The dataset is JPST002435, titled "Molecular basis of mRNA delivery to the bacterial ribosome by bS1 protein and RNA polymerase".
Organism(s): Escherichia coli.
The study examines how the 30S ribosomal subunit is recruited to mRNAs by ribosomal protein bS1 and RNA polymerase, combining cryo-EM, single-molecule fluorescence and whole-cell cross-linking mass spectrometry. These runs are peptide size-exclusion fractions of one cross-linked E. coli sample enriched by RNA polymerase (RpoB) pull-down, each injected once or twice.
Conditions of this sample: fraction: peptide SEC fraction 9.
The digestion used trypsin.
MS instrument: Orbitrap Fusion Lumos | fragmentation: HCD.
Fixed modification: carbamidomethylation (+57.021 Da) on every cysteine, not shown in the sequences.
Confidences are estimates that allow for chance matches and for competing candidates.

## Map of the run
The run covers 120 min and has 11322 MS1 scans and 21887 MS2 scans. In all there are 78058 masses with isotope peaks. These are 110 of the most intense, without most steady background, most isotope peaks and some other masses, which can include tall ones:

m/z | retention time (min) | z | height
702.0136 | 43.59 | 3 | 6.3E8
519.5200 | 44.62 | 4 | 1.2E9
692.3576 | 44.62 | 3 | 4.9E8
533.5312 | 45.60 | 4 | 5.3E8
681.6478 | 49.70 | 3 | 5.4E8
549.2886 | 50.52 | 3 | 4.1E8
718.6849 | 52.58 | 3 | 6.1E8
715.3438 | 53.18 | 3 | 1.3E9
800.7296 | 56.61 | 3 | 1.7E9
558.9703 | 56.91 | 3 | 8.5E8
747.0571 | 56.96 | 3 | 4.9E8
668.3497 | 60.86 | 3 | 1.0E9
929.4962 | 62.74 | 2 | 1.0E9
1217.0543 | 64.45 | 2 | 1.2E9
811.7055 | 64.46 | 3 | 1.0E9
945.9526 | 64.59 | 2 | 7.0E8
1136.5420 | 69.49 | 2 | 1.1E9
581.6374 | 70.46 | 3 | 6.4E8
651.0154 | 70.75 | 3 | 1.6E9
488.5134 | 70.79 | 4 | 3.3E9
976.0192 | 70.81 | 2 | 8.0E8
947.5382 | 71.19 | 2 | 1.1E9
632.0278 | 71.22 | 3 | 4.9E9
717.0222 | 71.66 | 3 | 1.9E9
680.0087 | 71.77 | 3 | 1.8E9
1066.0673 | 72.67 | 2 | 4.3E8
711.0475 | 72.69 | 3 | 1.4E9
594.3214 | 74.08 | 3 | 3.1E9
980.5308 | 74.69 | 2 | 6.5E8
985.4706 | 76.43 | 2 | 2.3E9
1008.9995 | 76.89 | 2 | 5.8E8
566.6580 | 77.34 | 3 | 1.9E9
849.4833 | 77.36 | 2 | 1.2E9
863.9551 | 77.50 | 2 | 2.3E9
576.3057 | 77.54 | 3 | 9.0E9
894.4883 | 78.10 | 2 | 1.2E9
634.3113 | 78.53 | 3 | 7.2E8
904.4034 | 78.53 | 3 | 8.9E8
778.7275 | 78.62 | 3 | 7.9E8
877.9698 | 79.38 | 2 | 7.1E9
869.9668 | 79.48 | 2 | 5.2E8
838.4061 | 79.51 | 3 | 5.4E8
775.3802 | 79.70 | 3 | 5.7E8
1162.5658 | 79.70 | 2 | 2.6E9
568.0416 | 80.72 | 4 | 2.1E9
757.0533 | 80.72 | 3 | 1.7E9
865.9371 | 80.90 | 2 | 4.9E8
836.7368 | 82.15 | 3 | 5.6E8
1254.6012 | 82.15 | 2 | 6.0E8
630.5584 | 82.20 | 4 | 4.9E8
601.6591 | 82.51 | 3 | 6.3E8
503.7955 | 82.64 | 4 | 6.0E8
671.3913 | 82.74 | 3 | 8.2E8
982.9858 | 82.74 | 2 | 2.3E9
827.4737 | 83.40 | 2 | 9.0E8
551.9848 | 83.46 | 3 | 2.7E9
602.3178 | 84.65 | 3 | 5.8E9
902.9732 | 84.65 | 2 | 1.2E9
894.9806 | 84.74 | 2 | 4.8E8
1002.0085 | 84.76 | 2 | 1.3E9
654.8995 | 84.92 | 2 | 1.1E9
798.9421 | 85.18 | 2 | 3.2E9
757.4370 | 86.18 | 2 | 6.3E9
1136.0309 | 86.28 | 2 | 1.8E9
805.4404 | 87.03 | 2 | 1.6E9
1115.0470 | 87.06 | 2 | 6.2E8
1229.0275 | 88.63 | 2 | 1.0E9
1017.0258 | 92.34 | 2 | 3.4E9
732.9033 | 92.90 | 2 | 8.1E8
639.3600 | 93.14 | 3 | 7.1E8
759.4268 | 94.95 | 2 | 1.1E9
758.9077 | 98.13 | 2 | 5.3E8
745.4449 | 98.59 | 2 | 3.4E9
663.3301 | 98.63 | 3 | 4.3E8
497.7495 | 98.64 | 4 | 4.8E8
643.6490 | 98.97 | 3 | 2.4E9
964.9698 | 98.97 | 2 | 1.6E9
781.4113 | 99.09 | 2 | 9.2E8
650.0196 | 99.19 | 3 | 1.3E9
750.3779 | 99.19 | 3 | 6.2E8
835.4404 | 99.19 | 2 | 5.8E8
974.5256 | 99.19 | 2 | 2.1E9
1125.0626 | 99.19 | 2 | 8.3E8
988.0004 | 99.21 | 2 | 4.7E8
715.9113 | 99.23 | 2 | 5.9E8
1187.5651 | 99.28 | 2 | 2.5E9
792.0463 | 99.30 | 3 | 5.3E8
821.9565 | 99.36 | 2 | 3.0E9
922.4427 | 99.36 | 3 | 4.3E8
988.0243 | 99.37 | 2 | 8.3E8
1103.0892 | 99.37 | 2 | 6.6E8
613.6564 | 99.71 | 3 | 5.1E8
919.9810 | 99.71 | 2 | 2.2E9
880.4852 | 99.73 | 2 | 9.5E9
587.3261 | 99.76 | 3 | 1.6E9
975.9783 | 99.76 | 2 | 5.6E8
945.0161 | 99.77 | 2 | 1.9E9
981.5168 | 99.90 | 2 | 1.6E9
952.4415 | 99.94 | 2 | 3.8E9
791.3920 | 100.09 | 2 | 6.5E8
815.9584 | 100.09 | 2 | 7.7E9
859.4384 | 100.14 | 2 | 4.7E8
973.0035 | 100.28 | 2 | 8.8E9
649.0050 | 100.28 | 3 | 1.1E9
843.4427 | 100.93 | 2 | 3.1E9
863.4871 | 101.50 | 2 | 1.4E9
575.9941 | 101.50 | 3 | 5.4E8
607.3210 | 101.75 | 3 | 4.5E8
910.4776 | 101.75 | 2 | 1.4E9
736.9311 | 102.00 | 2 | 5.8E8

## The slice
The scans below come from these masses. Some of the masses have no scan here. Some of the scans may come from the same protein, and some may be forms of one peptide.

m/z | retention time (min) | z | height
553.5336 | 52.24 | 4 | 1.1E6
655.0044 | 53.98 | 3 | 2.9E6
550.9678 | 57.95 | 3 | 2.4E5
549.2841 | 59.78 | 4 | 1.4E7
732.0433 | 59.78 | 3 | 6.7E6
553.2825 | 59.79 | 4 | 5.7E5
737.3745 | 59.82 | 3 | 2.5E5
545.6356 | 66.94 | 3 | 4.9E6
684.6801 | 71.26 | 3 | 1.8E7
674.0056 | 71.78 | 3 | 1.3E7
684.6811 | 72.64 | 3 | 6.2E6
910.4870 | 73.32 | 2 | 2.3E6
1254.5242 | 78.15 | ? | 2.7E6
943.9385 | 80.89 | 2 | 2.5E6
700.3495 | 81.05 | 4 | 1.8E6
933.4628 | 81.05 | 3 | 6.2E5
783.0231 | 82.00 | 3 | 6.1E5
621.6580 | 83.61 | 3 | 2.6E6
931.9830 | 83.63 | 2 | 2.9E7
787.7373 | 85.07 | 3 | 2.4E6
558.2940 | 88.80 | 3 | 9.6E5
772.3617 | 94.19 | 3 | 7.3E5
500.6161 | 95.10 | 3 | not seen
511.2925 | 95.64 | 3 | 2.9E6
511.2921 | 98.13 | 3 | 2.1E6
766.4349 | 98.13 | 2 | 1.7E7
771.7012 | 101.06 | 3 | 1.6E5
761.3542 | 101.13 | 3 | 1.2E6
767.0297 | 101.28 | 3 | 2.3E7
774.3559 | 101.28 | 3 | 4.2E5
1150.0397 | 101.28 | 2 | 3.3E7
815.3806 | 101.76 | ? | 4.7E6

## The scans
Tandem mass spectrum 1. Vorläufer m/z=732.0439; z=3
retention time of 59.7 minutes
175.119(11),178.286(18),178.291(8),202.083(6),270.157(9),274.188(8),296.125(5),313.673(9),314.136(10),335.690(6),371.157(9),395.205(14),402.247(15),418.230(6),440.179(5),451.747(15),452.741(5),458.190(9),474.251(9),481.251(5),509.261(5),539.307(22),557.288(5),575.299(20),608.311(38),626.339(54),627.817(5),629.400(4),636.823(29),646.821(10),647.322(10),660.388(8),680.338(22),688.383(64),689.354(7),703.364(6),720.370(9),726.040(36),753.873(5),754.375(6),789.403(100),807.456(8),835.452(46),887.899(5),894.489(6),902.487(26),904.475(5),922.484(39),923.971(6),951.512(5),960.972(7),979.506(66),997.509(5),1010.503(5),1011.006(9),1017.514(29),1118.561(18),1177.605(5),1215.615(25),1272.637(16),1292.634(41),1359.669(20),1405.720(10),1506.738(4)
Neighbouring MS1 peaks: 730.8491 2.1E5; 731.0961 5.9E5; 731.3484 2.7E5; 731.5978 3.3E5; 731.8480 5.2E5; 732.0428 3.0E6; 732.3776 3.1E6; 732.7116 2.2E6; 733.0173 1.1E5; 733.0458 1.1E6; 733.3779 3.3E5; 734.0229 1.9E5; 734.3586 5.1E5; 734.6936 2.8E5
Matches:
1. RSVMTLFSGPTDIYSHQVR | confident, 99%
Source protein: Stringent starvation protein A (sspA, P0ACA5)
Annotated peaks: y1 = 175.119; y2 = 274.188; y3 = 402.247; y4 = 539.307; y4(2+) = 270.157; y5 = 626.339; y5(2+) = 313.673; y6 = 789.403; y6(2+) = 395.205; y7 = 902.487; y7(2+) = 451.747; y8 = 1017.514; y8(2+) = 509.261; y9 = 1118.561; y10 = 1215.615; y10(2+) = 608.311; y11 = 1272.637; y11(2+) = 636.823; y12 = 1359.669; y12(2+) = 680.338; y13 = 1506.738; y13(2+) = 753.873; b4 = 474.251; b5 = 575.299; b6 = 688.383; b7 = 835.452; b7(2+) = 418.230; b8 = 922.484; b9 = 979.506; b11 = 1177.605; b12 = 1292.634; b12(2+) = 646.821; b13 = 1405.720; b13(2+) = 703.364; b17(2+) = 960.972; b18(2+) = 1010.503; y11-H2O(2+) = 627.817; b5-H2O = 557.288; b6-H2O(2+) = 335.690; b8-H2O = 904.475; b8-H2O(2+) = 452.741; b9-H2O(2+) = 481.251; a6 = 660.388; a7 = 807.456; a8 = 894.489; a9 = 951.512; prec-H2O(3+) = 726.040; internal PTD-H2O = 296.125; internal PTD = 314.136; internal GPTD = 371.157; b12(2+) isotope = 647.322; y13(2+) isotope = 754.375; b18(2+) isotope = 1011.006

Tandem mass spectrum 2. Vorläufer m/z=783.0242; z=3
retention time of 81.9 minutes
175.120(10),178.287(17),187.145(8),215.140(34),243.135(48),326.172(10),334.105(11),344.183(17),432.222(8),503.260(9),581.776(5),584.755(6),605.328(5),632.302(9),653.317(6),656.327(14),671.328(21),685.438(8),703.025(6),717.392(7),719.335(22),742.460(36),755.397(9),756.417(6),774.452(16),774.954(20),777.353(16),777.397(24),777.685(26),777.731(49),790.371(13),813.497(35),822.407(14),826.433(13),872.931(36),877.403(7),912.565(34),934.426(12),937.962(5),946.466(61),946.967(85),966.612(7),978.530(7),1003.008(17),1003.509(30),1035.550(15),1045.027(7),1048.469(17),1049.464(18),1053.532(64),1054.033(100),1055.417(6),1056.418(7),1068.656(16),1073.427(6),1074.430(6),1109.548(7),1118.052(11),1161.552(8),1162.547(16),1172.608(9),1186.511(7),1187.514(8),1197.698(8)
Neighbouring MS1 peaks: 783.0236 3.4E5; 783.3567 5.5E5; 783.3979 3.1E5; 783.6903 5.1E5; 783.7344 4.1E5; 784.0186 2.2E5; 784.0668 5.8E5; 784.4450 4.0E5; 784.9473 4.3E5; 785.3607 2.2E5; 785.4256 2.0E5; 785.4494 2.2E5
Matches:
1. DW(diox)YTLM(ox)NTIINGSASEADAAR | tentative, 40%
Source protein: Stringent starvation protein A (sspA, P0ACA5), if the peptide is right
Annotated peaks: y1 = 175.120; y4 = 432.222; y5 = 503.260; y6 = 632.302; y7 = 719.335; y8 = 790.371; y9 = 877.403; y10 = 934.426; y11 = 1048.469; y12 = 1161.552; b2 = 334.105; b8 = 1073.427; b9 = 1186.511; b8-H2O = 1055.417; prec-NH3(3+) = 777.353; prec-NH3(3+) isotope = 777.685; y11 isotope = 1049.464; b8-H2O isotope = 1056.418; b8 isotope = 1074.430; b9 isotope = 1187.514

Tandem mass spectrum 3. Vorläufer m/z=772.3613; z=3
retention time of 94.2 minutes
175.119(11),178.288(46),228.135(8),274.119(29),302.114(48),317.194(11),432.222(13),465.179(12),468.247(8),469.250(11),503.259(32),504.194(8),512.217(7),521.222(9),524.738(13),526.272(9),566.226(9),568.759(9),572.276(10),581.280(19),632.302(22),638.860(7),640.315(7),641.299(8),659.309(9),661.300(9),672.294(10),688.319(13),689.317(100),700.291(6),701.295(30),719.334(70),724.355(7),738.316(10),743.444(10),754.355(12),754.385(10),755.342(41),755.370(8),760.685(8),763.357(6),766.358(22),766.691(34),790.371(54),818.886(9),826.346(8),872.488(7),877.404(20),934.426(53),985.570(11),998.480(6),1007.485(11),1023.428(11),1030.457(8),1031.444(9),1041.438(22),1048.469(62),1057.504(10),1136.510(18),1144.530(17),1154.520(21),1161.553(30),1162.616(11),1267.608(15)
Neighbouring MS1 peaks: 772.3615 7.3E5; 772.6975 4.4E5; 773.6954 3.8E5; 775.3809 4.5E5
Matches:
1. DWYTLM(ox)NTIINGSASEADAAR | confident, 99%
Source protein: Stringent starvation protein A (sspA, P0ACA5)
Annotated peaks: y1 = 175.119; y3 = 317.194; y4 = 432.222; y5 = 503.259; y6 = 632.302; y7 = 719.334; y8 = 790.371; y9 = 877.404; y10 = 934.426; y11 = 1048.469; y11(2+) = 524.738; y12 = 1161.553; y12(2+) = 581.280; y16(2+) = 818.886; y19(2+) = 1007.485; b2 = 302.114; b3 = 465.179; b4 = 566.226; b6 = 826.346; b8 = 1041.438; b9 = 1154.520; b10 = 1267.608; y11-H2O = 1030.457; y11-NH3 = 1031.444; y12-NH3 = 1144.530; y12-H2O(2+) = 572.276; y19-H2O(2+) = 998.480; b5-H2O = 661.300; b8-H2O = 1023.428; b9-H2O = 1136.510; a2 = 274.119; prec-H2O(3+) = 766.358; prec-NH3(3+) = 766.691; internal IN = 228.135

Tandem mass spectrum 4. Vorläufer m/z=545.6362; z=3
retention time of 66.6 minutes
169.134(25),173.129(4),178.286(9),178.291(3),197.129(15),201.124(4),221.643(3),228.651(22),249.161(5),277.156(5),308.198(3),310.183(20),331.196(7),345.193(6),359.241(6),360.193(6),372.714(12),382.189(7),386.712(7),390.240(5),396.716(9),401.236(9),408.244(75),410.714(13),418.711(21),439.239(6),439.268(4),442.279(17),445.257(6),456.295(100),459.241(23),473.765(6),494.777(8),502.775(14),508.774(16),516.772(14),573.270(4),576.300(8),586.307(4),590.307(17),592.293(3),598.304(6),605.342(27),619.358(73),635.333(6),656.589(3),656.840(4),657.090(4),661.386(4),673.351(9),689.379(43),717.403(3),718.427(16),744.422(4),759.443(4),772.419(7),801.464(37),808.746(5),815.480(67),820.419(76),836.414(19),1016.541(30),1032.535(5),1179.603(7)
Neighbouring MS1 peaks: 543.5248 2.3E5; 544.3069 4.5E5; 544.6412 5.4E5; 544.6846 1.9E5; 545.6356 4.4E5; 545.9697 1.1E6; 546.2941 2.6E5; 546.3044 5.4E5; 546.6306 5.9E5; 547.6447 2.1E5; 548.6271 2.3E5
Matches:
1. FPHPPLMPVYPVAR(me) | fairly confident, 85%
Source protein: Stringent starvation protein A (sspA, P0ACA5)
Annotated peaks: y3 = 359.241; y4 = 456.295; y4(2+) = 228.651; y5 = 619.358; y5(2+) = 310.183; y6 = 718.427; y7 = 815.480; y7(2+) = 408.244; y8(2+) = 473.765; y13(2+) = 744.422; b3 = 382.189; b5 = 576.300; b6 = 689.379; b6(2+) = 345.193; b7 = 820.419; b7(2+) = 410.714; b8(2+) = 459.241; b9 = 1016.541; b9(2+) = 508.774; b10 = 1179.603; b10(2+) = 590.307; y4-NH3 = 439.268; a6 = 661.386; internal PV-CO = 169.134; internal PV = 197.129; internal PPL = 308.198; internal PVY = 360.193; internal PPLM = 439.239; internal HPPL = 445.257; internal PHPPLM = 673.351

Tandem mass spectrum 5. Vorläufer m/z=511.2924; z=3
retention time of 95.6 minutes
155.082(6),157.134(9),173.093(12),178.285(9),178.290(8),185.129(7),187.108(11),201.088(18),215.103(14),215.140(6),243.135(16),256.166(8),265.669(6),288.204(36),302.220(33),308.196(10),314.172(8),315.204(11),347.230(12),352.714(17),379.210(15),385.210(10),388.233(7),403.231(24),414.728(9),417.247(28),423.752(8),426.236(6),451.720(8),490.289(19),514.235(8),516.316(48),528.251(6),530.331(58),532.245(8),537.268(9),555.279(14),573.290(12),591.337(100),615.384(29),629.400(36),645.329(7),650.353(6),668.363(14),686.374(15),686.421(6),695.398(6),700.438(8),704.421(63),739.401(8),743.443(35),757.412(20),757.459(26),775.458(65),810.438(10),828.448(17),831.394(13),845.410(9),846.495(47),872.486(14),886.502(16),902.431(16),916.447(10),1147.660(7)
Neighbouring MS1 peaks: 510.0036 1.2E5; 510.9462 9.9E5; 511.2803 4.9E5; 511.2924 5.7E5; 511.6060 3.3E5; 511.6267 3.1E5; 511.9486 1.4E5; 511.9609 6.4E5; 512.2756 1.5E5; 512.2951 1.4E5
Matches:
1. AALESTLAAITE(me)SLK | fairly confident, 90%
Source protein: DNA-binding protein HU-alpha (hupA, P0ACF2)
Annotated peaks: y3 = 347.230; y4 = 490.289; y5 = 591.337; y6 = 704.421; y6(2+) = 352.714; y7 = 775.458; y7(2+) = 388.233; y8 = 846.495; y8(2+) = 423.752; y11 = 1147.660; y12(3+) = 426.236; y13(2+) = 695.398; b3 = 256.166; b4 = 385.210; b6 = 573.290; b7 = 686.374; b8 = 757.412; b9 = 828.448; b6-H2O = 555.279; b7-H2O = 668.363; b8-H2O = 739.401; b9-H2O = 810.438; internal AL-CO = 157.134; internal AL = 185.129; internal TL = 215.140; internal LE = 243.135; internal ALE = 314.172

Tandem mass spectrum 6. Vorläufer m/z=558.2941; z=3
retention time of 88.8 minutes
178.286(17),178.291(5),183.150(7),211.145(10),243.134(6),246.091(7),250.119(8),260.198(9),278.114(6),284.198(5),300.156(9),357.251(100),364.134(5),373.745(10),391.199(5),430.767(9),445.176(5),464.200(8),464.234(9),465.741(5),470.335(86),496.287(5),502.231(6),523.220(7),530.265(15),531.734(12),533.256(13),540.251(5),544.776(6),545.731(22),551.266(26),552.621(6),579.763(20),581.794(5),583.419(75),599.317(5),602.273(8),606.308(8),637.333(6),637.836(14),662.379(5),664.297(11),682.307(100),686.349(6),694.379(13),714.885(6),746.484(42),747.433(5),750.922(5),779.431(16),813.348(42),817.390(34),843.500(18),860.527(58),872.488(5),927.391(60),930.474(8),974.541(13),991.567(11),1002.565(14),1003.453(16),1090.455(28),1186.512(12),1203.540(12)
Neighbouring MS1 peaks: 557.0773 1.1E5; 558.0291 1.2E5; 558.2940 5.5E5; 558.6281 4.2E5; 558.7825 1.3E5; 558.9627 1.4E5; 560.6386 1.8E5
Matches:
1. KGMFSMMNYLLPLK | confident, 99%
Source protein: Phosphoenolpyruvate carboxykinase (ATP) (pckA, Q8X733)
Annotated peaks: y2 = 260.198; y3 = 357.251; y4 = 470.335; y5 = 583.419; y6 = 746.484; y6(2+) = 373.745; y7 = 860.527; y7(2+) = 430.767; y8 = 991.567; y8(2+) = 496.287; b4 = 464.234; b5 = 551.266; b6 = 682.307; b7 = 813.348; b8 = 927.391; b8(2+) = 464.200; b9 = 1090.455; b9(2+) = 545.731; b10 = 1203.540; b10(2+) = 602.273; y7-NH3 = 843.500; y8-NH3 = 974.541; b5-H2O = 533.256; b6-H2O = 664.297; b10-NH3 = 1186.512; prec-NH3(3+) = 552.621; internal LP-CO = 183.150; internal LP = 211.145; internal MN = 246.091; internal NY-CO = 250.119; internal NY = 278.114; internal NYL = 391.199

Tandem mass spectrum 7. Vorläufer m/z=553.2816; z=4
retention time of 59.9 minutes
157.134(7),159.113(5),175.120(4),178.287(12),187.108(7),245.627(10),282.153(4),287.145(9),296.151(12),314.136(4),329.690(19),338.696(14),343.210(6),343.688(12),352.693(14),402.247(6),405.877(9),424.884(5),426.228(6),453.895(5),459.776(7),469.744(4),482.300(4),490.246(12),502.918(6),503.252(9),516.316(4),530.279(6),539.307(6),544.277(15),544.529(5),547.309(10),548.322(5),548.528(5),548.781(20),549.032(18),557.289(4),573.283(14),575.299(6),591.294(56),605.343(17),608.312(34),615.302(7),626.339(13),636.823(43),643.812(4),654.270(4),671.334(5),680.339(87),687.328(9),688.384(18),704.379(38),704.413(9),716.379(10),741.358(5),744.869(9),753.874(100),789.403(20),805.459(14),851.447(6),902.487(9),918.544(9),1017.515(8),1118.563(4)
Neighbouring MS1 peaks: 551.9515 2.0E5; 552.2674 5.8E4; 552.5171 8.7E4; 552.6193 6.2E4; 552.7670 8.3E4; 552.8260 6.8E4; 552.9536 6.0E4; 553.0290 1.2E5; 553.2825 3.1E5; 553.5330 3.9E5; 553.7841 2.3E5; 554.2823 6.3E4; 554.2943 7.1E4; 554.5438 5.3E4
Compared with scan 1, this peptide measures about 15.99 Da heavier. Shared peaks include scan 1's y6, y7, y8, y9, y10(2+), y11(2+), y12(2+) and y13(2+). Shifted by that mass, divided by the ion's charge: that scan's b4 to 490.246, b5 to 591.294, b6 to 704.379, b7 to 851.447, b7(2+) to 426.228.
Matches:
1. RSVM(ox)TLFSGPTDIYSHQVR | confident, 99%
Source protein: Stringent starvation protein A (sspA, P0ACA5)
Annotated peaks: y1 = 175.120; y3 = 402.247; y4 = 539.307; y5 = 626.339; y6 = 789.403; y7 = 902.487; y8 = 1017.515; y9 = 1118.563; y10(2+) = 608.312; y10(3+) = 405.877; y11(2+) = 636.823; y11(3+) = 424.884; y12(2+) = 680.339; y12(3+) = 453.895; y13(2+) = 753.874; y13(3+) = 502.918; b3 = 343.210; b4 = 490.246; b4(2+) = 245.627; b5 = 591.294; b5(2+) = 296.151; b6 = 704.379; b6(2+) = 352.693; b7 = 851.447; b7(2+) = 426.228; b8(2+) = 469.744; y12-H2O(2+) = 671.334; y13-H2O(2+) = 744.869; b5-H2O = 573.283; b5-H2O(2+) = 287.145; b6-H2O(2+) = 343.688; prec-H2O(4+) = 548.781; prec-NH3(4+) = 549.032; internal SV-CO = 159.113; internal SV = 187.108; internal PTD = 314.136; y13(3+) isotope = 503.252

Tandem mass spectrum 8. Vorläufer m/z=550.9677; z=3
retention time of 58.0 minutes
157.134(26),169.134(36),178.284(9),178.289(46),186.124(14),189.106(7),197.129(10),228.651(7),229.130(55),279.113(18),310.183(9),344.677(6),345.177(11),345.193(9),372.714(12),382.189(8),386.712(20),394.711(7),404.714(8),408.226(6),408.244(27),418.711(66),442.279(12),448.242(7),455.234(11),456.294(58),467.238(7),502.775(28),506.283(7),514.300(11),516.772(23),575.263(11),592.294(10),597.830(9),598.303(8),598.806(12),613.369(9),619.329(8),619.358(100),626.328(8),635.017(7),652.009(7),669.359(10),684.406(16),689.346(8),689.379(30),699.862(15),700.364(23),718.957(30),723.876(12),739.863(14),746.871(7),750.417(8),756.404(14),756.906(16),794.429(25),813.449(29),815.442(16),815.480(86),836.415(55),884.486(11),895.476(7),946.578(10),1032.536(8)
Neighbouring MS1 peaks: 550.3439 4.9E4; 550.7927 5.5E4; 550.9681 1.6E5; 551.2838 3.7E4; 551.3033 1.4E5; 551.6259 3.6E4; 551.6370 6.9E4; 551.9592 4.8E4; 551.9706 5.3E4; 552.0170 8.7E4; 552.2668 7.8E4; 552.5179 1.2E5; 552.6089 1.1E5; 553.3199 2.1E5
Matches:
1. FPHPPLM(ox)PVYPVAR(me) | doubtful, 35%
Source protein: Stringent starvation protein A (sspA, P0ACA5), if the peptide is right
Annotated peaks: y4 = 456.294; y4(2+) = 228.651; y5 = 619.358; y5(2+) = 310.183; y7 = 815.480; y7(2+) = 408.244; b3 = 382.189; b6 = 689.379; b6(2+) = 345.193; b7 = 836.415; b7(2+) = 418.711; b8(2+) = 467.238; b9 = 1032.536; b9(2+) = 516.772; b10(2+) = 598.303; internal PV-CO = 169.134; internal PV = 197.129; internal PPLM(ox) = 455.234; internal PHPPLM(ox) = 689.346; b10(2+) isotope = 598.806

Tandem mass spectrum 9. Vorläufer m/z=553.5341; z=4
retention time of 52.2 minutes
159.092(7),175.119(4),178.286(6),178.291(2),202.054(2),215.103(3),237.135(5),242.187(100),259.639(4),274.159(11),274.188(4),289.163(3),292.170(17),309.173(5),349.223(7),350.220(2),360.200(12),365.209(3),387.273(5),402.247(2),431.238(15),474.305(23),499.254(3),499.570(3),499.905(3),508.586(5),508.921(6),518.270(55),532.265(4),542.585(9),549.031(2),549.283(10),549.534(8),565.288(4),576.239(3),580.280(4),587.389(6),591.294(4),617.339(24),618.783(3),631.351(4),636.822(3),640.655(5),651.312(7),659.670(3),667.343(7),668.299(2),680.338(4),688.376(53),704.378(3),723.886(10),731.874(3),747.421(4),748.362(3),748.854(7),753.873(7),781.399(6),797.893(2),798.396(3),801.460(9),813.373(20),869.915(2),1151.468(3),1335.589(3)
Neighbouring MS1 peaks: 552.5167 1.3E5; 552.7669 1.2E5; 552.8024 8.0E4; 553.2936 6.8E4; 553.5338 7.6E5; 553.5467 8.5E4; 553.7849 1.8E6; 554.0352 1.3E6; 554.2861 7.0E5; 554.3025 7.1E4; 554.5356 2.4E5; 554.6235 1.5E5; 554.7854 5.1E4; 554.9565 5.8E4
Matches:
1. RSVM(ox)TLFSGPTDIYSHQVR with an M+1 precursor | leaning, 75%
Source protein: Stringent starvation protein A (sspA, P0ACA5), if the peptide is right
Annotated peaks: y1 = 175.119; y2 = 274.188; y3 = 402.247; y11(2+) = 636.822; y12(2+) = 680.338; y13(2+) = 753.873; b5 = 591.294; b6 = 704.378; prec-NH3(4+) = 549.031; prec-NH3(4+) isotope = 549.283; prec-NH3(4+) 2nd isotope = 549.534

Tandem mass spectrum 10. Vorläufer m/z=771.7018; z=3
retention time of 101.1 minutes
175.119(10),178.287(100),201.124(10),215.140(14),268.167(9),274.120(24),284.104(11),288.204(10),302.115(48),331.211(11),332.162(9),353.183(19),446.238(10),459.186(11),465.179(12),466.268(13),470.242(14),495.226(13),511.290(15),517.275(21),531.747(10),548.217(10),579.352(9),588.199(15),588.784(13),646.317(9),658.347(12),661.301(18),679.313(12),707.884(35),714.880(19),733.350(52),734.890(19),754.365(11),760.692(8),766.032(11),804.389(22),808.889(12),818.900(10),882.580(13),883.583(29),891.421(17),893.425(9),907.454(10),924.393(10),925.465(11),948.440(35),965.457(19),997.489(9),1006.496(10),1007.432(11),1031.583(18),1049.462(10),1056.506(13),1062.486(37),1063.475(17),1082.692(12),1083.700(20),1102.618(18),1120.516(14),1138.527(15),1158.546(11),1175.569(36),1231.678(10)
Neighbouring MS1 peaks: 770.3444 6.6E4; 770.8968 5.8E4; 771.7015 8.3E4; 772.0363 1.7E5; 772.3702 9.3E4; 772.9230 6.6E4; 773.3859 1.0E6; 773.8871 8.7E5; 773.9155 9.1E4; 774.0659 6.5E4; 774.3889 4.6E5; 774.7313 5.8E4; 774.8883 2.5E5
Against scan 3, this peptide measures about 1.98 Da lighter. Recurring here: that scan's b2, b3 and y1. Moved by the same mass, divided by the ion's charge: that scan's y19(2+) to 1006.496.
Matches:
1. DWYTLMNTIINGSASEAD(me)AAR | leaning, 70%
2. DWYTLMNTIINGSASEADAAR(me) | doubtful, 10%
The peaks do not settle the modification site.
Source protein: Stringent starvation protein A (sspA, P0ACA5)
Annotated peaks (top candidate): y1 = 175.119; y4 = 446.238; y5 = 517.275; y6 = 646.317; y7 = 733.350; y8 = 804.389; y9 = 891.421; y10 = 948.440; y11 = 1062.486; y11(2+) = 531.747; y12 = 1175.569; y19(2+) = 1006.496; b2 = 302.115; b3 = 465.179; b5 = 679.313; b7 = 924.393; b9 = 1138.527; y12-NH3 = 1158.546; y16-H2O(2+) = 808.889; y19-H2O(2+) = 997.489; b2-H2O = 284.104; b4-H2O = 548.217; b5-H2O = 661.301; b8-H2O = 1007.432; b9-H2O = 1120.516; a2 = 274.120; prec-NH3(3+) = 766.032; internal TL = 215.140

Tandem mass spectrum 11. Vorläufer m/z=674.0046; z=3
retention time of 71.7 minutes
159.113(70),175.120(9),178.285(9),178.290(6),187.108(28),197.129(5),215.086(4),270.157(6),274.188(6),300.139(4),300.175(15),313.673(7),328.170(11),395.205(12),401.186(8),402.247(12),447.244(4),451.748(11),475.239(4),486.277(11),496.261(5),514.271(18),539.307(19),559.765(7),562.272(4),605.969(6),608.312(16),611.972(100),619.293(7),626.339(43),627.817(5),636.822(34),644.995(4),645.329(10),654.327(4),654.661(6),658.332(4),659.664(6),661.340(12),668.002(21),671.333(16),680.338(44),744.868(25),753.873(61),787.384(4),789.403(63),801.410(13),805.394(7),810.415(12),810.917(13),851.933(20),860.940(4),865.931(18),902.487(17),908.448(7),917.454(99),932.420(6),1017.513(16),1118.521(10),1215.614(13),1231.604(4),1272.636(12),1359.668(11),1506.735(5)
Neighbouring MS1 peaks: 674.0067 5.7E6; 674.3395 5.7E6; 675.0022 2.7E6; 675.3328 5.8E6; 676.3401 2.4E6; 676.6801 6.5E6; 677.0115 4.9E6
Relative to scan 1, the neutral mass is about 174.12 Da lighter. Recurring here: that scan's y10, y10(2+), y11, y11(2+), y12, y12(2+), y13 and y13(2+). Moved by the same mass: that scan's b5 to 401.186 (b4 here), b6 to 514.271 (b5 here), b7 to 661.340 (b6 here), b9 to 805.394 (b8 here), b12 to 1118.521 (b11 here).
Matches:
1. SVMT(-h2o)LFSGPTDIYSHQVR | fairly confident, 85%
Source protein: Stringent starvation protein A (sspA, P0ACA5)
Annotated peaks: y1 = 175.120; y2 = 274.188; y3 = 402.247; y4 = 539.307; y4(2+) = 270.157; y5 = 626.339; y5(2+) = 313.673; y6 = 789.403; y6(2+) = 395.205; y7 = 902.487; y7(2+) = 451.748; y8 = 1017.513; y10 = 1215.614; y10(2+) = 608.312; y11 = 1272.636; y11(2+) = 636.822; y12 = 1359.668; y12(2+) = 680.338; y13 = 1506.735; y13(2+) = 753.873; y14(2+) = 810.415; y15(2+) = 851.933; y16(2+) = 917.454; y16(3+) = 611.972; y17(3+) = 644.995; b2 = 187.108; b4 = 401.186; b5 = 514.271; b6 = 661.340; b8 = 805.394; b11 = 1118.521; b12 = 1231.604; y11-H2O(2+) = 627.817; y12-H2O(2+) = 671.333; y13-H2O(2+) = 744.868; y14-H2O(2+) = 801.410; y16-H2O(2+) = 908.448; b3-H2O = 300.139; b5-H2O = 496.261; b8-H2O = 787.384; a2 = 159.113; a5 = 486.277; prec-H2O(3+) = 668.002; internal T(-h2o)L = 197.129; internal MT(-h2o) = 215.086; internal MT(-h2o)L = 328.170; internal MT(-h2o)LF = 475.239; y14(2+) isotope = 810.917

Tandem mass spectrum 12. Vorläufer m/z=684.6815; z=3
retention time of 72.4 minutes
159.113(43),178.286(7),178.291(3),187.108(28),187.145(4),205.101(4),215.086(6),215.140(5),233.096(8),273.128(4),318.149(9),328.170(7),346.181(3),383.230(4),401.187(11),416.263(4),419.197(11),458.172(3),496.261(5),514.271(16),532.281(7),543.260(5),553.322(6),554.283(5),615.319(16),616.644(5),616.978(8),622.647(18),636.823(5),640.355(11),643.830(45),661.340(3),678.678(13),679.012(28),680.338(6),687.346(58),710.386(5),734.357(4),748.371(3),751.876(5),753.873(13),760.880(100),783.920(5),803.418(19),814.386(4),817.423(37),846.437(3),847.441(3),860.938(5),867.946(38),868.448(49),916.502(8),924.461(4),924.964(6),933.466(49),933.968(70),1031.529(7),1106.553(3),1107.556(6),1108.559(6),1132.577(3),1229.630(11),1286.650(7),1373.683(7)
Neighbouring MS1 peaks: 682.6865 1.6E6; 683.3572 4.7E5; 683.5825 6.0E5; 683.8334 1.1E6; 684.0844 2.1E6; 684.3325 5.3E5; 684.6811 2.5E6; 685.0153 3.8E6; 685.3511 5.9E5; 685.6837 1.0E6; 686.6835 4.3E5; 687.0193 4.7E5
Compared with scan 11, this peptide measures about 32.03 Da heavier. Recurring here: that scan's b2. Shifted by that mass, divided by the ion's charge: that scan's y15(2+) to 867.946, y16(2+) to 933.466, y16(3+) to 622.647.
Matches:
1. SVMTLFSGPTDIYSHQVR(me) | fairly confident, 85%
Source protein: Stringent starvation protein A (sspA, P0ACA5)
Annotated peaks: y3 = 416.263; y4 = 553.322; y5 = 640.355; y6 = 803.418; y7 = 916.502; y8 = 1031.529; y9 = 1132.577; y10 = 1229.630; y10(2+) = 615.319; y11 = 1286.650; y11(2+) = 643.830; y12 = 1373.683; y12(2+) = 687.346; y13(2+) = 760.880; y14(2+) = 817.423; y15(2+) = 867.946; y16(2+) = 933.466; y16(3+) = 622.647; b2 = 187.108; b3 = 318.149; b4 = 419.197; b5 = 532.281; y13-H2O(2+) = 751.876; y16-H2O(2+) = 924.461; b4-H2O = 401.187; b5-H2O = 514.271; b6-H2O = 661.340; b7-H2O = 748.371; a2 = 159.113; prec-H2O(3+) = 678.678; prec-NH3(3+) = 679.012; internal TL-CO = 187.145; internal MT-CO = 205.101; internal MT-H2O = 215.086; internal TL = 215.140; internal MT = 233.096; internal MTL-H2O = 328.170; internal MTL = 346.181; y15(2+) isotope = 868.448; y16-H2O(2+) isotope = 924.964; y16(2+) isotope = 933.968

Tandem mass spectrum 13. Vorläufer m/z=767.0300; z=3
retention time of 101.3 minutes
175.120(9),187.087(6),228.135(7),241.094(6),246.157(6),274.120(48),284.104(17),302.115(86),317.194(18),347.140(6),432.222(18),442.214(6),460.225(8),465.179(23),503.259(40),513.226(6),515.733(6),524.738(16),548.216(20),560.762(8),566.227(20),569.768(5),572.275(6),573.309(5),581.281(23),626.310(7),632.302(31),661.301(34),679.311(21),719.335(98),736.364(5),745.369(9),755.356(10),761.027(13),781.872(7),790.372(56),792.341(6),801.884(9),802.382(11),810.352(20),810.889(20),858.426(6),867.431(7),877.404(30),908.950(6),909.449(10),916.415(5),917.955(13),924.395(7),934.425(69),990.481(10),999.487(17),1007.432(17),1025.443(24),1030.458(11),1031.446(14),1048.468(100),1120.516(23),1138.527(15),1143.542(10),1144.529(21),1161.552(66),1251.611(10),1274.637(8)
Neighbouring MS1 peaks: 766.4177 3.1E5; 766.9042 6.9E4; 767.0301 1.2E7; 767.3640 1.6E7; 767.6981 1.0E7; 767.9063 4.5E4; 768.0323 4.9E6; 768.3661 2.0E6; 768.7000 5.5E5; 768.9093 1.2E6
Compared with scan 3, this peptide measures about 15.99 Da lighter. Shared peaks include that scan's y7, y8, y9, y10, y11, y11(2+), y12 and y12(2+). Shifted by that mass, divided by the ion's charge: scan 3's b6 to 810.352, b8 to 1025.443, b9 to 1138.527, b10 to 1251.611, y16(2+) to 810.889.
Matches:
1. DWYTLMNTIINGSASEADAAR | confident, 99%
Source protein: Stringent starvation protein A (sspA, P0ACA5)
Annotated peaks: y1 = 175.120; y2 = 246.157; y3 = 317.194; y4 = 432.222; y5 = 503.259; y6 = 632.302; y7 = 719.335; y8 = 790.372; y9 = 877.404; y10 = 934.425; y11 = 1048.468; y11(2+) = 524.738; y12 = 1161.552; y12(2+) = 581.281; y13 = 1274.637; y15(2+) = 745.369; y16(2+) = 810.889; y17(2+) = 867.431; y18(2+) = 917.955; y19(2+) = 999.487; b2 = 302.115; b3 = 465.179; b4 = 566.227; b5 = 679.311; b6 = 810.352; b7 = 924.395; b8 = 1025.443; b9 = 1138.527; b10 = 1251.611; y10-H2O = 916.415; y11-H2O = 1030.458; y11-NH3 = 1031.446; y11-H2O(2+) = 515.733; y12-H2O = 1143.542; y12-NH3 = 1144.529; y12-H2O(2+) = 572.275; y15-H2O(2+) = 736.364; y16-H2O(2+) = 801.884; y16-NH3(2+) = 802.382; y17-H2O(2+) = 858.426; y18-H2O(2+) = 908.950; y18-NH3(2+) = 909.449; y19-H2O(2+) = 990.481; b2-H2O = 284.104; b4-H2O = 548.216; b5-H2O = 661.301; b6-H2O = 792.341; b8-H2O = 1007.432; b9-H2O = 1120.516; a2 = 274.120; prec-H2O(3+) = 761.027; internal IN = 228.135; internal MNT = 347.140; internal TLMN = 460.225

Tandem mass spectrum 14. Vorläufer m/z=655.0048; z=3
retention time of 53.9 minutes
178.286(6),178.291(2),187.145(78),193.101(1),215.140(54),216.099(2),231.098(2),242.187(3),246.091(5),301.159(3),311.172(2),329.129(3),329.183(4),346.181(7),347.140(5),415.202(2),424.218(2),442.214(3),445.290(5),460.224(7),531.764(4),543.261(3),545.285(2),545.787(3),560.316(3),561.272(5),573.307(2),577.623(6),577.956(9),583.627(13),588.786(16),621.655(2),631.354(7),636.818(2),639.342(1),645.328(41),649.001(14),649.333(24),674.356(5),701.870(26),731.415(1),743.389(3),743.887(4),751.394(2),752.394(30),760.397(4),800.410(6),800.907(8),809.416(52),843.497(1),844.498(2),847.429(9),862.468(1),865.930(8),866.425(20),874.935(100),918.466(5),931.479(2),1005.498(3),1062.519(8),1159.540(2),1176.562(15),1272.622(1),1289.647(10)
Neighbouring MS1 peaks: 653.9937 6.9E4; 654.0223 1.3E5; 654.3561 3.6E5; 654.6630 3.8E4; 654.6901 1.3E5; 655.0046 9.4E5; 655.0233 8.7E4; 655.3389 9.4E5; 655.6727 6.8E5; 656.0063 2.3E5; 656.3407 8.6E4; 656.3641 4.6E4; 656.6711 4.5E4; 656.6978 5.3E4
Matches:
1. TLMNTIINGSASEADAARK | confident, 99%
Source protein: Stringent starvation protein A (sspA, P0ACA5)
Annotated peaks: y4 = 445.290; y5 = 560.316; y6 = 631.354; y7 = 760.397; y8 = 847.429; y8(2+) = 424.218; y9 = 918.466; y10 = 1005.498; y11 = 1062.519; y11(2+) = 531.764; y12 = 1176.562; y12(2+) = 588.786; y13 = 1289.647; y13(2+) = 645.328; y14(2+) = 701.870; y15(2+) = 752.394; y16(2+) = 809.416; y17(2+) = 874.935; y17(3+) = 583.627; y18(2+) = 931.479; b2 = 215.140; b3 = 346.181; b4 = 460.224; b5 = 561.272; b6 = 674.356; y12-NH3 = 1159.540; y13-NH3 = 1272.622; y13-NH3(2+) = 636.818; y15-H2O(2+) = 743.389; y15-NH3(2+) = 743.887; y16-H2O(2+) = 800.410; y16-NH3(2+) = 800.907; y17-H2O(2+) = 865.930; y17-NH3(2+) = 866.425; b4-H2O = 442.214; b5-H2O = 543.261; a2 = 187.145; prec-H2O(3+) = 649.001; prec-NH3(3+) = 649.333; internal NT = 216.099; internal MN = 246.091; internal NTI-H2O = 311.172; internal MNT-H2O = 329.129; internal NTI = 329.183; internal MNT = 347.140

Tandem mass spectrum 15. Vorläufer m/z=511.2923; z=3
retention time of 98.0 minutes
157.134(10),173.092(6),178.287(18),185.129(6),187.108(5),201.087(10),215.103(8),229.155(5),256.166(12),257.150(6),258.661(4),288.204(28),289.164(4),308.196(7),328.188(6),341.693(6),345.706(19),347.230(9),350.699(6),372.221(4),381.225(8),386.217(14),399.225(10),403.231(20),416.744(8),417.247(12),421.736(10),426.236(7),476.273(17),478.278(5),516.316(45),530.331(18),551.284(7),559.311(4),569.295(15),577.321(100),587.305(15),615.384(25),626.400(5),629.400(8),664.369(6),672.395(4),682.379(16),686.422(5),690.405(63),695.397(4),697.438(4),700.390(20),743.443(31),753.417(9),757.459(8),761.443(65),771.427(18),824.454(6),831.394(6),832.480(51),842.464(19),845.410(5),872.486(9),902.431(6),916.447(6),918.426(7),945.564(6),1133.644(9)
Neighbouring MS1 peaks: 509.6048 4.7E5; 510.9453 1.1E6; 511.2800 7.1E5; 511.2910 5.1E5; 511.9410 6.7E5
The same precursor as scan 5, but 2 min later. A modification may sit on another residue here, which would move the fragments between the two sites. Shared peaks include that scan's b3, y3, y12(3+) and y13(2+).
Matches:
1. AALE(me)STLAAITESLK | fairly confident, 90%
Source protein: DNA-binding protein HU-alpha (hupA, P0ACF2)
Annotated peaks: y3 = 347.230; y4 = 476.273; y5 = 577.321; y5(2+) = 289.164; y6 = 690.405; y6(2+) = 345.706; y7 = 761.443; y7(2+) = 381.225; y8 = 832.480; y8(2+) = 416.744; y9 = 945.564; y11 = 1133.644; y12(3+) = 426.236; y13(2+) = 695.397; b3 = 256.166; b4 = 399.225; b6 = 587.305; b7 = 700.390; b8 = 771.427; b9 = 842.464; y5-H2O = 559.311; y6-H2O = 672.395; y7-H2O(2+) = 372.221; b6-H2O = 569.295; b7-H2O = 682.379; b8-H2O = 753.417; b9-H2O = 824.454; internal AL-CO = 157.134; internal AL = 185.129; internal LE(me)-CO = 229.155; internal LE(me) = 257.150; internal ALE(me) = 328.188

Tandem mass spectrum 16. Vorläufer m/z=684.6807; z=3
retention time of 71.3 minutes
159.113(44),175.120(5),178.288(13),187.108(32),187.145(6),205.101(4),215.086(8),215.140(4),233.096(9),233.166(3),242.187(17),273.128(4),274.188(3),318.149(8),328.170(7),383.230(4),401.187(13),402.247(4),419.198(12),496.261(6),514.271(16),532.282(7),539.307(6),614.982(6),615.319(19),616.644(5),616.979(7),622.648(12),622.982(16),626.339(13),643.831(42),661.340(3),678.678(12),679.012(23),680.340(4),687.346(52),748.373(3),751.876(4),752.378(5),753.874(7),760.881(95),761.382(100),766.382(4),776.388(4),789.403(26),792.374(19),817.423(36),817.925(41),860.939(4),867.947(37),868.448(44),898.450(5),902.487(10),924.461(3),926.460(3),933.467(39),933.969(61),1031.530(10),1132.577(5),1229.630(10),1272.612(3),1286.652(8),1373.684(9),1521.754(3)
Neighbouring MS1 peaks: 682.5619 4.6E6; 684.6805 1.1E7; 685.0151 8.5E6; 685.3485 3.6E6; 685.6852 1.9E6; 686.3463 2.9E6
Matches: unidentified

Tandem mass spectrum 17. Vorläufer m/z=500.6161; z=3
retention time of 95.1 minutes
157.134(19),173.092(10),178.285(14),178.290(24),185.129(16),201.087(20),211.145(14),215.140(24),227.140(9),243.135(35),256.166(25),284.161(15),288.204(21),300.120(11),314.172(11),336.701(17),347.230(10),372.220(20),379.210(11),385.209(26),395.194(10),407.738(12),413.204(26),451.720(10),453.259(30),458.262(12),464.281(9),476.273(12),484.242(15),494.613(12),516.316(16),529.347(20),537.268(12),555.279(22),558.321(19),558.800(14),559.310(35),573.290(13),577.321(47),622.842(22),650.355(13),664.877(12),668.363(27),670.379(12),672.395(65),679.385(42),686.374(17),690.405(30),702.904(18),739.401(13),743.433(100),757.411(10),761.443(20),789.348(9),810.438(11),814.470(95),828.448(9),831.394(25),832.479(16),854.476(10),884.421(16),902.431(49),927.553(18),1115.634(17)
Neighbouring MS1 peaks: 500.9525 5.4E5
Matches: unknown

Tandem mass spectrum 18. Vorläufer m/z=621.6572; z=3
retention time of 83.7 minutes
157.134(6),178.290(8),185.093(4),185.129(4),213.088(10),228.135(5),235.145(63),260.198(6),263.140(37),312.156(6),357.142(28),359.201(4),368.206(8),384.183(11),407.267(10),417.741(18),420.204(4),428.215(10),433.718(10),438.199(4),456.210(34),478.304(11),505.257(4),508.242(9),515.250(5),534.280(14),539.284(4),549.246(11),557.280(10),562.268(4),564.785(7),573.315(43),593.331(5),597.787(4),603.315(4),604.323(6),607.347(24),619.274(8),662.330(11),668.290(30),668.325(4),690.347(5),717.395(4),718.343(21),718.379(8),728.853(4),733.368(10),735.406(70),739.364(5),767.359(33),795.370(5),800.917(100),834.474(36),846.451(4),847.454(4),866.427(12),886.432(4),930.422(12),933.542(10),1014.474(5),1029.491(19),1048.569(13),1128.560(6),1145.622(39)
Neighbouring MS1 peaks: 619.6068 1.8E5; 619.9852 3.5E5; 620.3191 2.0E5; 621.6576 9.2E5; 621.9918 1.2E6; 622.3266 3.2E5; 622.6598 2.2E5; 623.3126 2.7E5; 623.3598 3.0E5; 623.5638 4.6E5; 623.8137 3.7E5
Matches:
1. YVPSGDVPDVVQEAFIK | confident, 99%
Source protein: ECF RNA polymerase sigma-E factor (rpoE, P0AGB8)
Annotated peaks: y2 = 260.198; y3 = 407.267; y4 = 478.304; y5 = 607.347; y6 = 735.406; y6(2+) = 368.206; y7 = 834.474; y7(2+) = 417.741; y8 = 933.542; y9 = 1048.569; y10 = 1145.622; y10(2+) = 573.315; y15(2+) = 800.917; y15(3+) = 534.280; b2 = 263.140; b6 = 619.274; b7 = 718.343; b9 = 930.422; b10 = 1029.491; b11 = 1128.560; y6-H2O = 717.395; y6-NH3 = 718.379; y6-H2O(2+) = 359.201; a2 = 235.145; a7 = 690.347; internal PS = 185.093; internal PD = 213.088; internal VQ = 228.135; internal DVP = 312.156; internal PSGD = 357.142; internal VQEA = 428.215; internal PSGDV = 456.210; internal PDVVQ = 539.284; internal PDVVQE = 668.325
Probably mixed in: ALTEANGDIELAIENMR, charge 3, m/z 620.65; its peaks: b2 = 185.129; y3 = 420.204; y4 = 549.246; y5 = 662.330; y6 = 733.368; y7 = 846.451; b10 = 1014.474

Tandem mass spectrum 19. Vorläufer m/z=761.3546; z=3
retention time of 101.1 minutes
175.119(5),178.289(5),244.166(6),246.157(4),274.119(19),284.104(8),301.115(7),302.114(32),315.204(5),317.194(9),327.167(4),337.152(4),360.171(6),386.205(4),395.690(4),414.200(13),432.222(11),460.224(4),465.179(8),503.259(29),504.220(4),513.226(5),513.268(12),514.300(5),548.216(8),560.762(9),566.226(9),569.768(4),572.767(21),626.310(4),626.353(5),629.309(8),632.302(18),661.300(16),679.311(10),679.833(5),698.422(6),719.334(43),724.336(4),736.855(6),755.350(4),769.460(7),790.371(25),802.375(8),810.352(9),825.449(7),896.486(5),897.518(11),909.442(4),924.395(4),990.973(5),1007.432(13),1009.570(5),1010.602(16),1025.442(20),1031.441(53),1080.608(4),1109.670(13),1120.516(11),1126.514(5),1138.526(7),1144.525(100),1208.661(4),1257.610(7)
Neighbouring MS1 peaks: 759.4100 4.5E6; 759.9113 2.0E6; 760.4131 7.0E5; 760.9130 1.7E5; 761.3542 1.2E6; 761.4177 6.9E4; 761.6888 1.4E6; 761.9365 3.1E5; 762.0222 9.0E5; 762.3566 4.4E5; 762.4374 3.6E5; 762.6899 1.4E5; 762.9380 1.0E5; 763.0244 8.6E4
Compared with scan 13, the neutral mass is about 17.03 Da lighter. Recurring here: scan 13's y1, y2, y3, y4, y5, y6, y7 and y8. Moved by the same mass, divided by the ion's charge: scan 13's y11 to 1031.441, y12 to 1144.525, y12(2+) to 572.767, y13 to 1257.610, y15(2+) to 736.855.
Matches:
1. DWYTLMNTIIN(-nh3)GSASEADAAR | leaning, 70%
Source protein: Stringent starvation protein A (sspA, P0ACA5), if the peptide is right
Annotated peaks: y1 = 175.119; y2 = 246.157; y3 = 317.194; y4 = 432.222; y5 = 503.259; y6 = 632.302; y7 = 719.334; y7(2+) = 360.171; y8 = 790.371; y8(2+) = 395.690; y11 = 1031.441; y12 = 1144.525; y12(2+) = 572.767; y13 = 1257.610; y13(2+) = 629.309; y14(2+) = 679.833; y15(2+) = 736.855; y16(2+) = 802.375; y18(2+) = 909.442; y19(2+) = 990.973; b2 = 302.114; b3 = 465.179; b4 = 566.226; b5 = 679.311; b6 = 810.352; b7 = 924.395; b8 = 1025.442; b9 = 1138.526; y12-H2O = 1126.514; b2-H2O = 284.104; b4-H2O = 548.216; b5-H2O = 661.300; b8-H2O = 1007.432; b9-H2O = 1120.516; a2 = 274.119; prec-H2O(3+) = 755.350; internal TLMN = 460.224

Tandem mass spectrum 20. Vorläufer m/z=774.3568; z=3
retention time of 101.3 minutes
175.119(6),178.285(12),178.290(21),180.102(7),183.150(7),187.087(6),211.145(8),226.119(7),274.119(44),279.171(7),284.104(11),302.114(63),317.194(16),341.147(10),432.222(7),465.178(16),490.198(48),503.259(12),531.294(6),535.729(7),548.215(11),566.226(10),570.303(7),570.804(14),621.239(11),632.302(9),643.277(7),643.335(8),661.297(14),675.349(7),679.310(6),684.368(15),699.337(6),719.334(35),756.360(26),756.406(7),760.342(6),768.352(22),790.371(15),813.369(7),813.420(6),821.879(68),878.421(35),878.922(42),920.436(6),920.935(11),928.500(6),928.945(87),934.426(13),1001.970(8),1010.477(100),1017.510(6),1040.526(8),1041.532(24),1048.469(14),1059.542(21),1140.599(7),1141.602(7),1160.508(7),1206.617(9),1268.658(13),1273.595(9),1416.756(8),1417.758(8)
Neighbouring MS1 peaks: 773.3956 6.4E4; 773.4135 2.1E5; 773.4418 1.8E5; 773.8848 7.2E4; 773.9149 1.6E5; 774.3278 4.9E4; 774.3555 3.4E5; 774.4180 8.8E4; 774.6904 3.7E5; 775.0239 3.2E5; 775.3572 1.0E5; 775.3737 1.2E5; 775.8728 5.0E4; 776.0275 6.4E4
Matches: unknown

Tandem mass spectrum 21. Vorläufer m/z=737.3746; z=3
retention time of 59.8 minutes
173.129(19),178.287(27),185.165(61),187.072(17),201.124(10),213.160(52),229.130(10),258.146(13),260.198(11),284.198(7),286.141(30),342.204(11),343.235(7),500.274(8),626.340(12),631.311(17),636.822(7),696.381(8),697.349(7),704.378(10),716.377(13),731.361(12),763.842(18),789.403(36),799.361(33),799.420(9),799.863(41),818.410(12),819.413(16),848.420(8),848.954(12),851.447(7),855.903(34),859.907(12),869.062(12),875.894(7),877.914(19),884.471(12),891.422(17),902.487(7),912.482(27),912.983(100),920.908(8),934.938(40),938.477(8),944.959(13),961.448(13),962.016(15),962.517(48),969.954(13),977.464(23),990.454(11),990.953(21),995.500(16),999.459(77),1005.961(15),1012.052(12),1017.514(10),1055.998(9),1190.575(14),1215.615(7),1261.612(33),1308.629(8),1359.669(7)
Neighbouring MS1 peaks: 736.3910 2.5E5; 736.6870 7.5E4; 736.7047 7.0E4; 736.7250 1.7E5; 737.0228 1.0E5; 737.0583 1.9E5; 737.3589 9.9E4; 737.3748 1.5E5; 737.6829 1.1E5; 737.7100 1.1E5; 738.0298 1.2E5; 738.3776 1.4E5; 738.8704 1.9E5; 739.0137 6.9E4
Same neutral mass as scan 7, at another charge and at about the same time. Recurring here: scan 7's b6, b7, y5, y6, y7, y8 and y11(2+).
Matches:
1. RSVM(ox)TLFSGPTDIYSHQVR | fairly confident, 90%
Source protein: Stringent starvation protein A (sspA, P0ACA5)
Annotated peaks: y5 = 626.340; y6 = 789.403; y7 = 902.487; y8 = 1017.514; y10 = 1215.615; y11(2+) = 636.822; y12 = 1359.669; b6 = 704.378; b7 = 851.447; b8 = 938.477; b9 = 995.500; b12 = 1308.629; y7-H2O = 884.471

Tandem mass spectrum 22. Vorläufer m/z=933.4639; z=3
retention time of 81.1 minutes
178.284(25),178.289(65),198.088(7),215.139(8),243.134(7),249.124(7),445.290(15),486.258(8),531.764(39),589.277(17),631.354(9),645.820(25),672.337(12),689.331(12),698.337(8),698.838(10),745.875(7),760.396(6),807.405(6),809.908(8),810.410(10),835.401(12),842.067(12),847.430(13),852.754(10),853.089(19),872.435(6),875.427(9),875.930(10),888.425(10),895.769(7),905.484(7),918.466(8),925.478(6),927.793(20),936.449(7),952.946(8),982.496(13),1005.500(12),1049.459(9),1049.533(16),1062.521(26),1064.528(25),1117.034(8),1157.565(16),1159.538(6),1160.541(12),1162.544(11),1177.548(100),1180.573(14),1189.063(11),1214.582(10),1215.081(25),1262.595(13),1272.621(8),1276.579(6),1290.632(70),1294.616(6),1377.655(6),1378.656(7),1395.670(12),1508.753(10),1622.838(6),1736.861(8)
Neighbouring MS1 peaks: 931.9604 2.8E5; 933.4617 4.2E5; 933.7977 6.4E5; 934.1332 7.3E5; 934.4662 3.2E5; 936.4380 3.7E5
Compared with scan 14, this peptide measures about 835.38 Da heavier. The peaks in common include scan 14's y4, y6, y7, y8, y9, y10, y11 and y11(2+).
Matches:
1. IEKDWYTLMNTIIN(deam)GSASEADAARK | confident, 99%
Source protein: Stringent starvation protein A (sspA, P0ACA5)
Annotated peaks: y4 = 445.290; y6 = 631.354; y7 = 760.396; y8 = 847.430; y9 = 918.466; y10 = 1005.500; y11 = 1062.521; y11(2+) = 531.764; y12 = 1177.548; y12(2+) = 589.277; y13 = 1290.632; y13(2+) = 645.820; y16(2+) = 809.908; y17(2+) = 875.427; y19(2+) = 982.496; y22(2+) = 1214.582; y23(3+) = 852.754; y24(3+) = 895.769; b2 = 243.134; b4 = 486.258; b5 = 672.337; b6 = 835.401; b7 = 936.449; b8 = 1049.533; b9 = 1180.573; b10 = 1294.616; b11 = 1395.670; b11(2+) = 698.337; b12 = 1508.753; b14 = 1736.861; y12-H2O = 1159.538; y13-H2O = 1272.621; b11-H2O = 1377.655; b11-H2O(2+) = 689.331; b12-H2O(2+) = 745.875; a2 = 215.139; a6 = 807.405; prec-NH3(3+) = 927.793; b11(2+) isotope = 698.838; y16(2+) isotope = 810.410; y23(3+) isotope = 853.089; y17(2+) isotope = 875.930; y22(2+) isotope = 1215.081; b11-H2O isotope = 1378.656

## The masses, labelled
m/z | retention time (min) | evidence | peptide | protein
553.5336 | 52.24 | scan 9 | RSVM(ox)TLFSGPTDIYSHQVR with an M+1 precursor (uncertain) | sspA, if the peptide is right
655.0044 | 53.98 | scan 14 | TLMNTIINGSASEADAARK | sspA
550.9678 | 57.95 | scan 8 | FPHPPLM(ox)PVYPVAR(me) (only a guess) | sspA, if the peptide is right
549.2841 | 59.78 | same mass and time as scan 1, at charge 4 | RSVMTLFSGPTDIYSHQVR | sspA
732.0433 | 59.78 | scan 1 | RSVMTLFSGPTDIYSHQVR | sspA
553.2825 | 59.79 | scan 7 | RSVM(ox)TLFSGPTDIYSHQVR | sspA
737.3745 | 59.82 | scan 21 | RSVM(ox)TLFSGPTDIYSHQVR | sspA
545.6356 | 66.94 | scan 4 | FPHPPLMPVYPVAR(me) | sspA
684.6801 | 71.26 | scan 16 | no label | -
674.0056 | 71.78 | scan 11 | SVMT(-h2o)LFSGPTDIYSHQVR | sspA
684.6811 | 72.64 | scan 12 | SVMTLFSGPTDIYSHQVR(me) | sspA
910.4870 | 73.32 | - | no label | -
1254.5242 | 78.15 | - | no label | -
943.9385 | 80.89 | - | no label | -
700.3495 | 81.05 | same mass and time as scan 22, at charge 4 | IEKDWYTLMNTIIN(deam)GSASEADAARK | sspA
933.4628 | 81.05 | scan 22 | IEKDWYTLMNTIIN(deam)GSASEADAARK | sspA
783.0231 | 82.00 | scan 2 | DW(diox)YTLM(ox)NTIINGSASEADAAR (only a guess) | sspA, if the peptide is right
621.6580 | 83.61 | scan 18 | YVPSGDVPDVVQEAFIK | rpoE
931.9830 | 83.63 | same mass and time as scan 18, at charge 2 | YVPSGDVPDVVQEAFIK | rpoE
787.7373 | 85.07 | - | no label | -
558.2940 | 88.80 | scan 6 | KGMFSMMNYLLPLK | pckA
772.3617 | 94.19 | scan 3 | DWYTLM(ox)NTIINGSASEADAAR | sspA
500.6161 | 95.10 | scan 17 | no label | -
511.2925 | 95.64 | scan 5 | AALESTLAAITE(me)SLK | hupA
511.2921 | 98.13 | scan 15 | AALE(me)STLAAITESLK | hupA
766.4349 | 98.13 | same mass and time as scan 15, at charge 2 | AALE(me)STLAAITESLK | hupA
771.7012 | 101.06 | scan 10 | DWYTLMNTIINGSASEAD(me)AAR (site uncertain) | sspA
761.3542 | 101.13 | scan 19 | DWYTLMNTIIN(-nh3)GSASEADAAR (uncertain) | sspA, if the peptide is right
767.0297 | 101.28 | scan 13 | DWYTLMNTIINGSASEADAAR | sspA
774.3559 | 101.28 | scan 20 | no label | -
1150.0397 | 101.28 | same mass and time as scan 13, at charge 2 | DWYTLMNTIINGSASEADAAR | sspA
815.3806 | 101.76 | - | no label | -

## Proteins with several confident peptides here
- Scans 1, 3, 4, 7, 10, 11, 12, 13, 14, 21 and 22: 6 peptides of Stringent starvation protein A (sspA, P0ACA5). These scans cover residues 8-26, 83-96 and 106-130 of its 212 residues. Scans 2, 8, 9 and 19 may belong here too.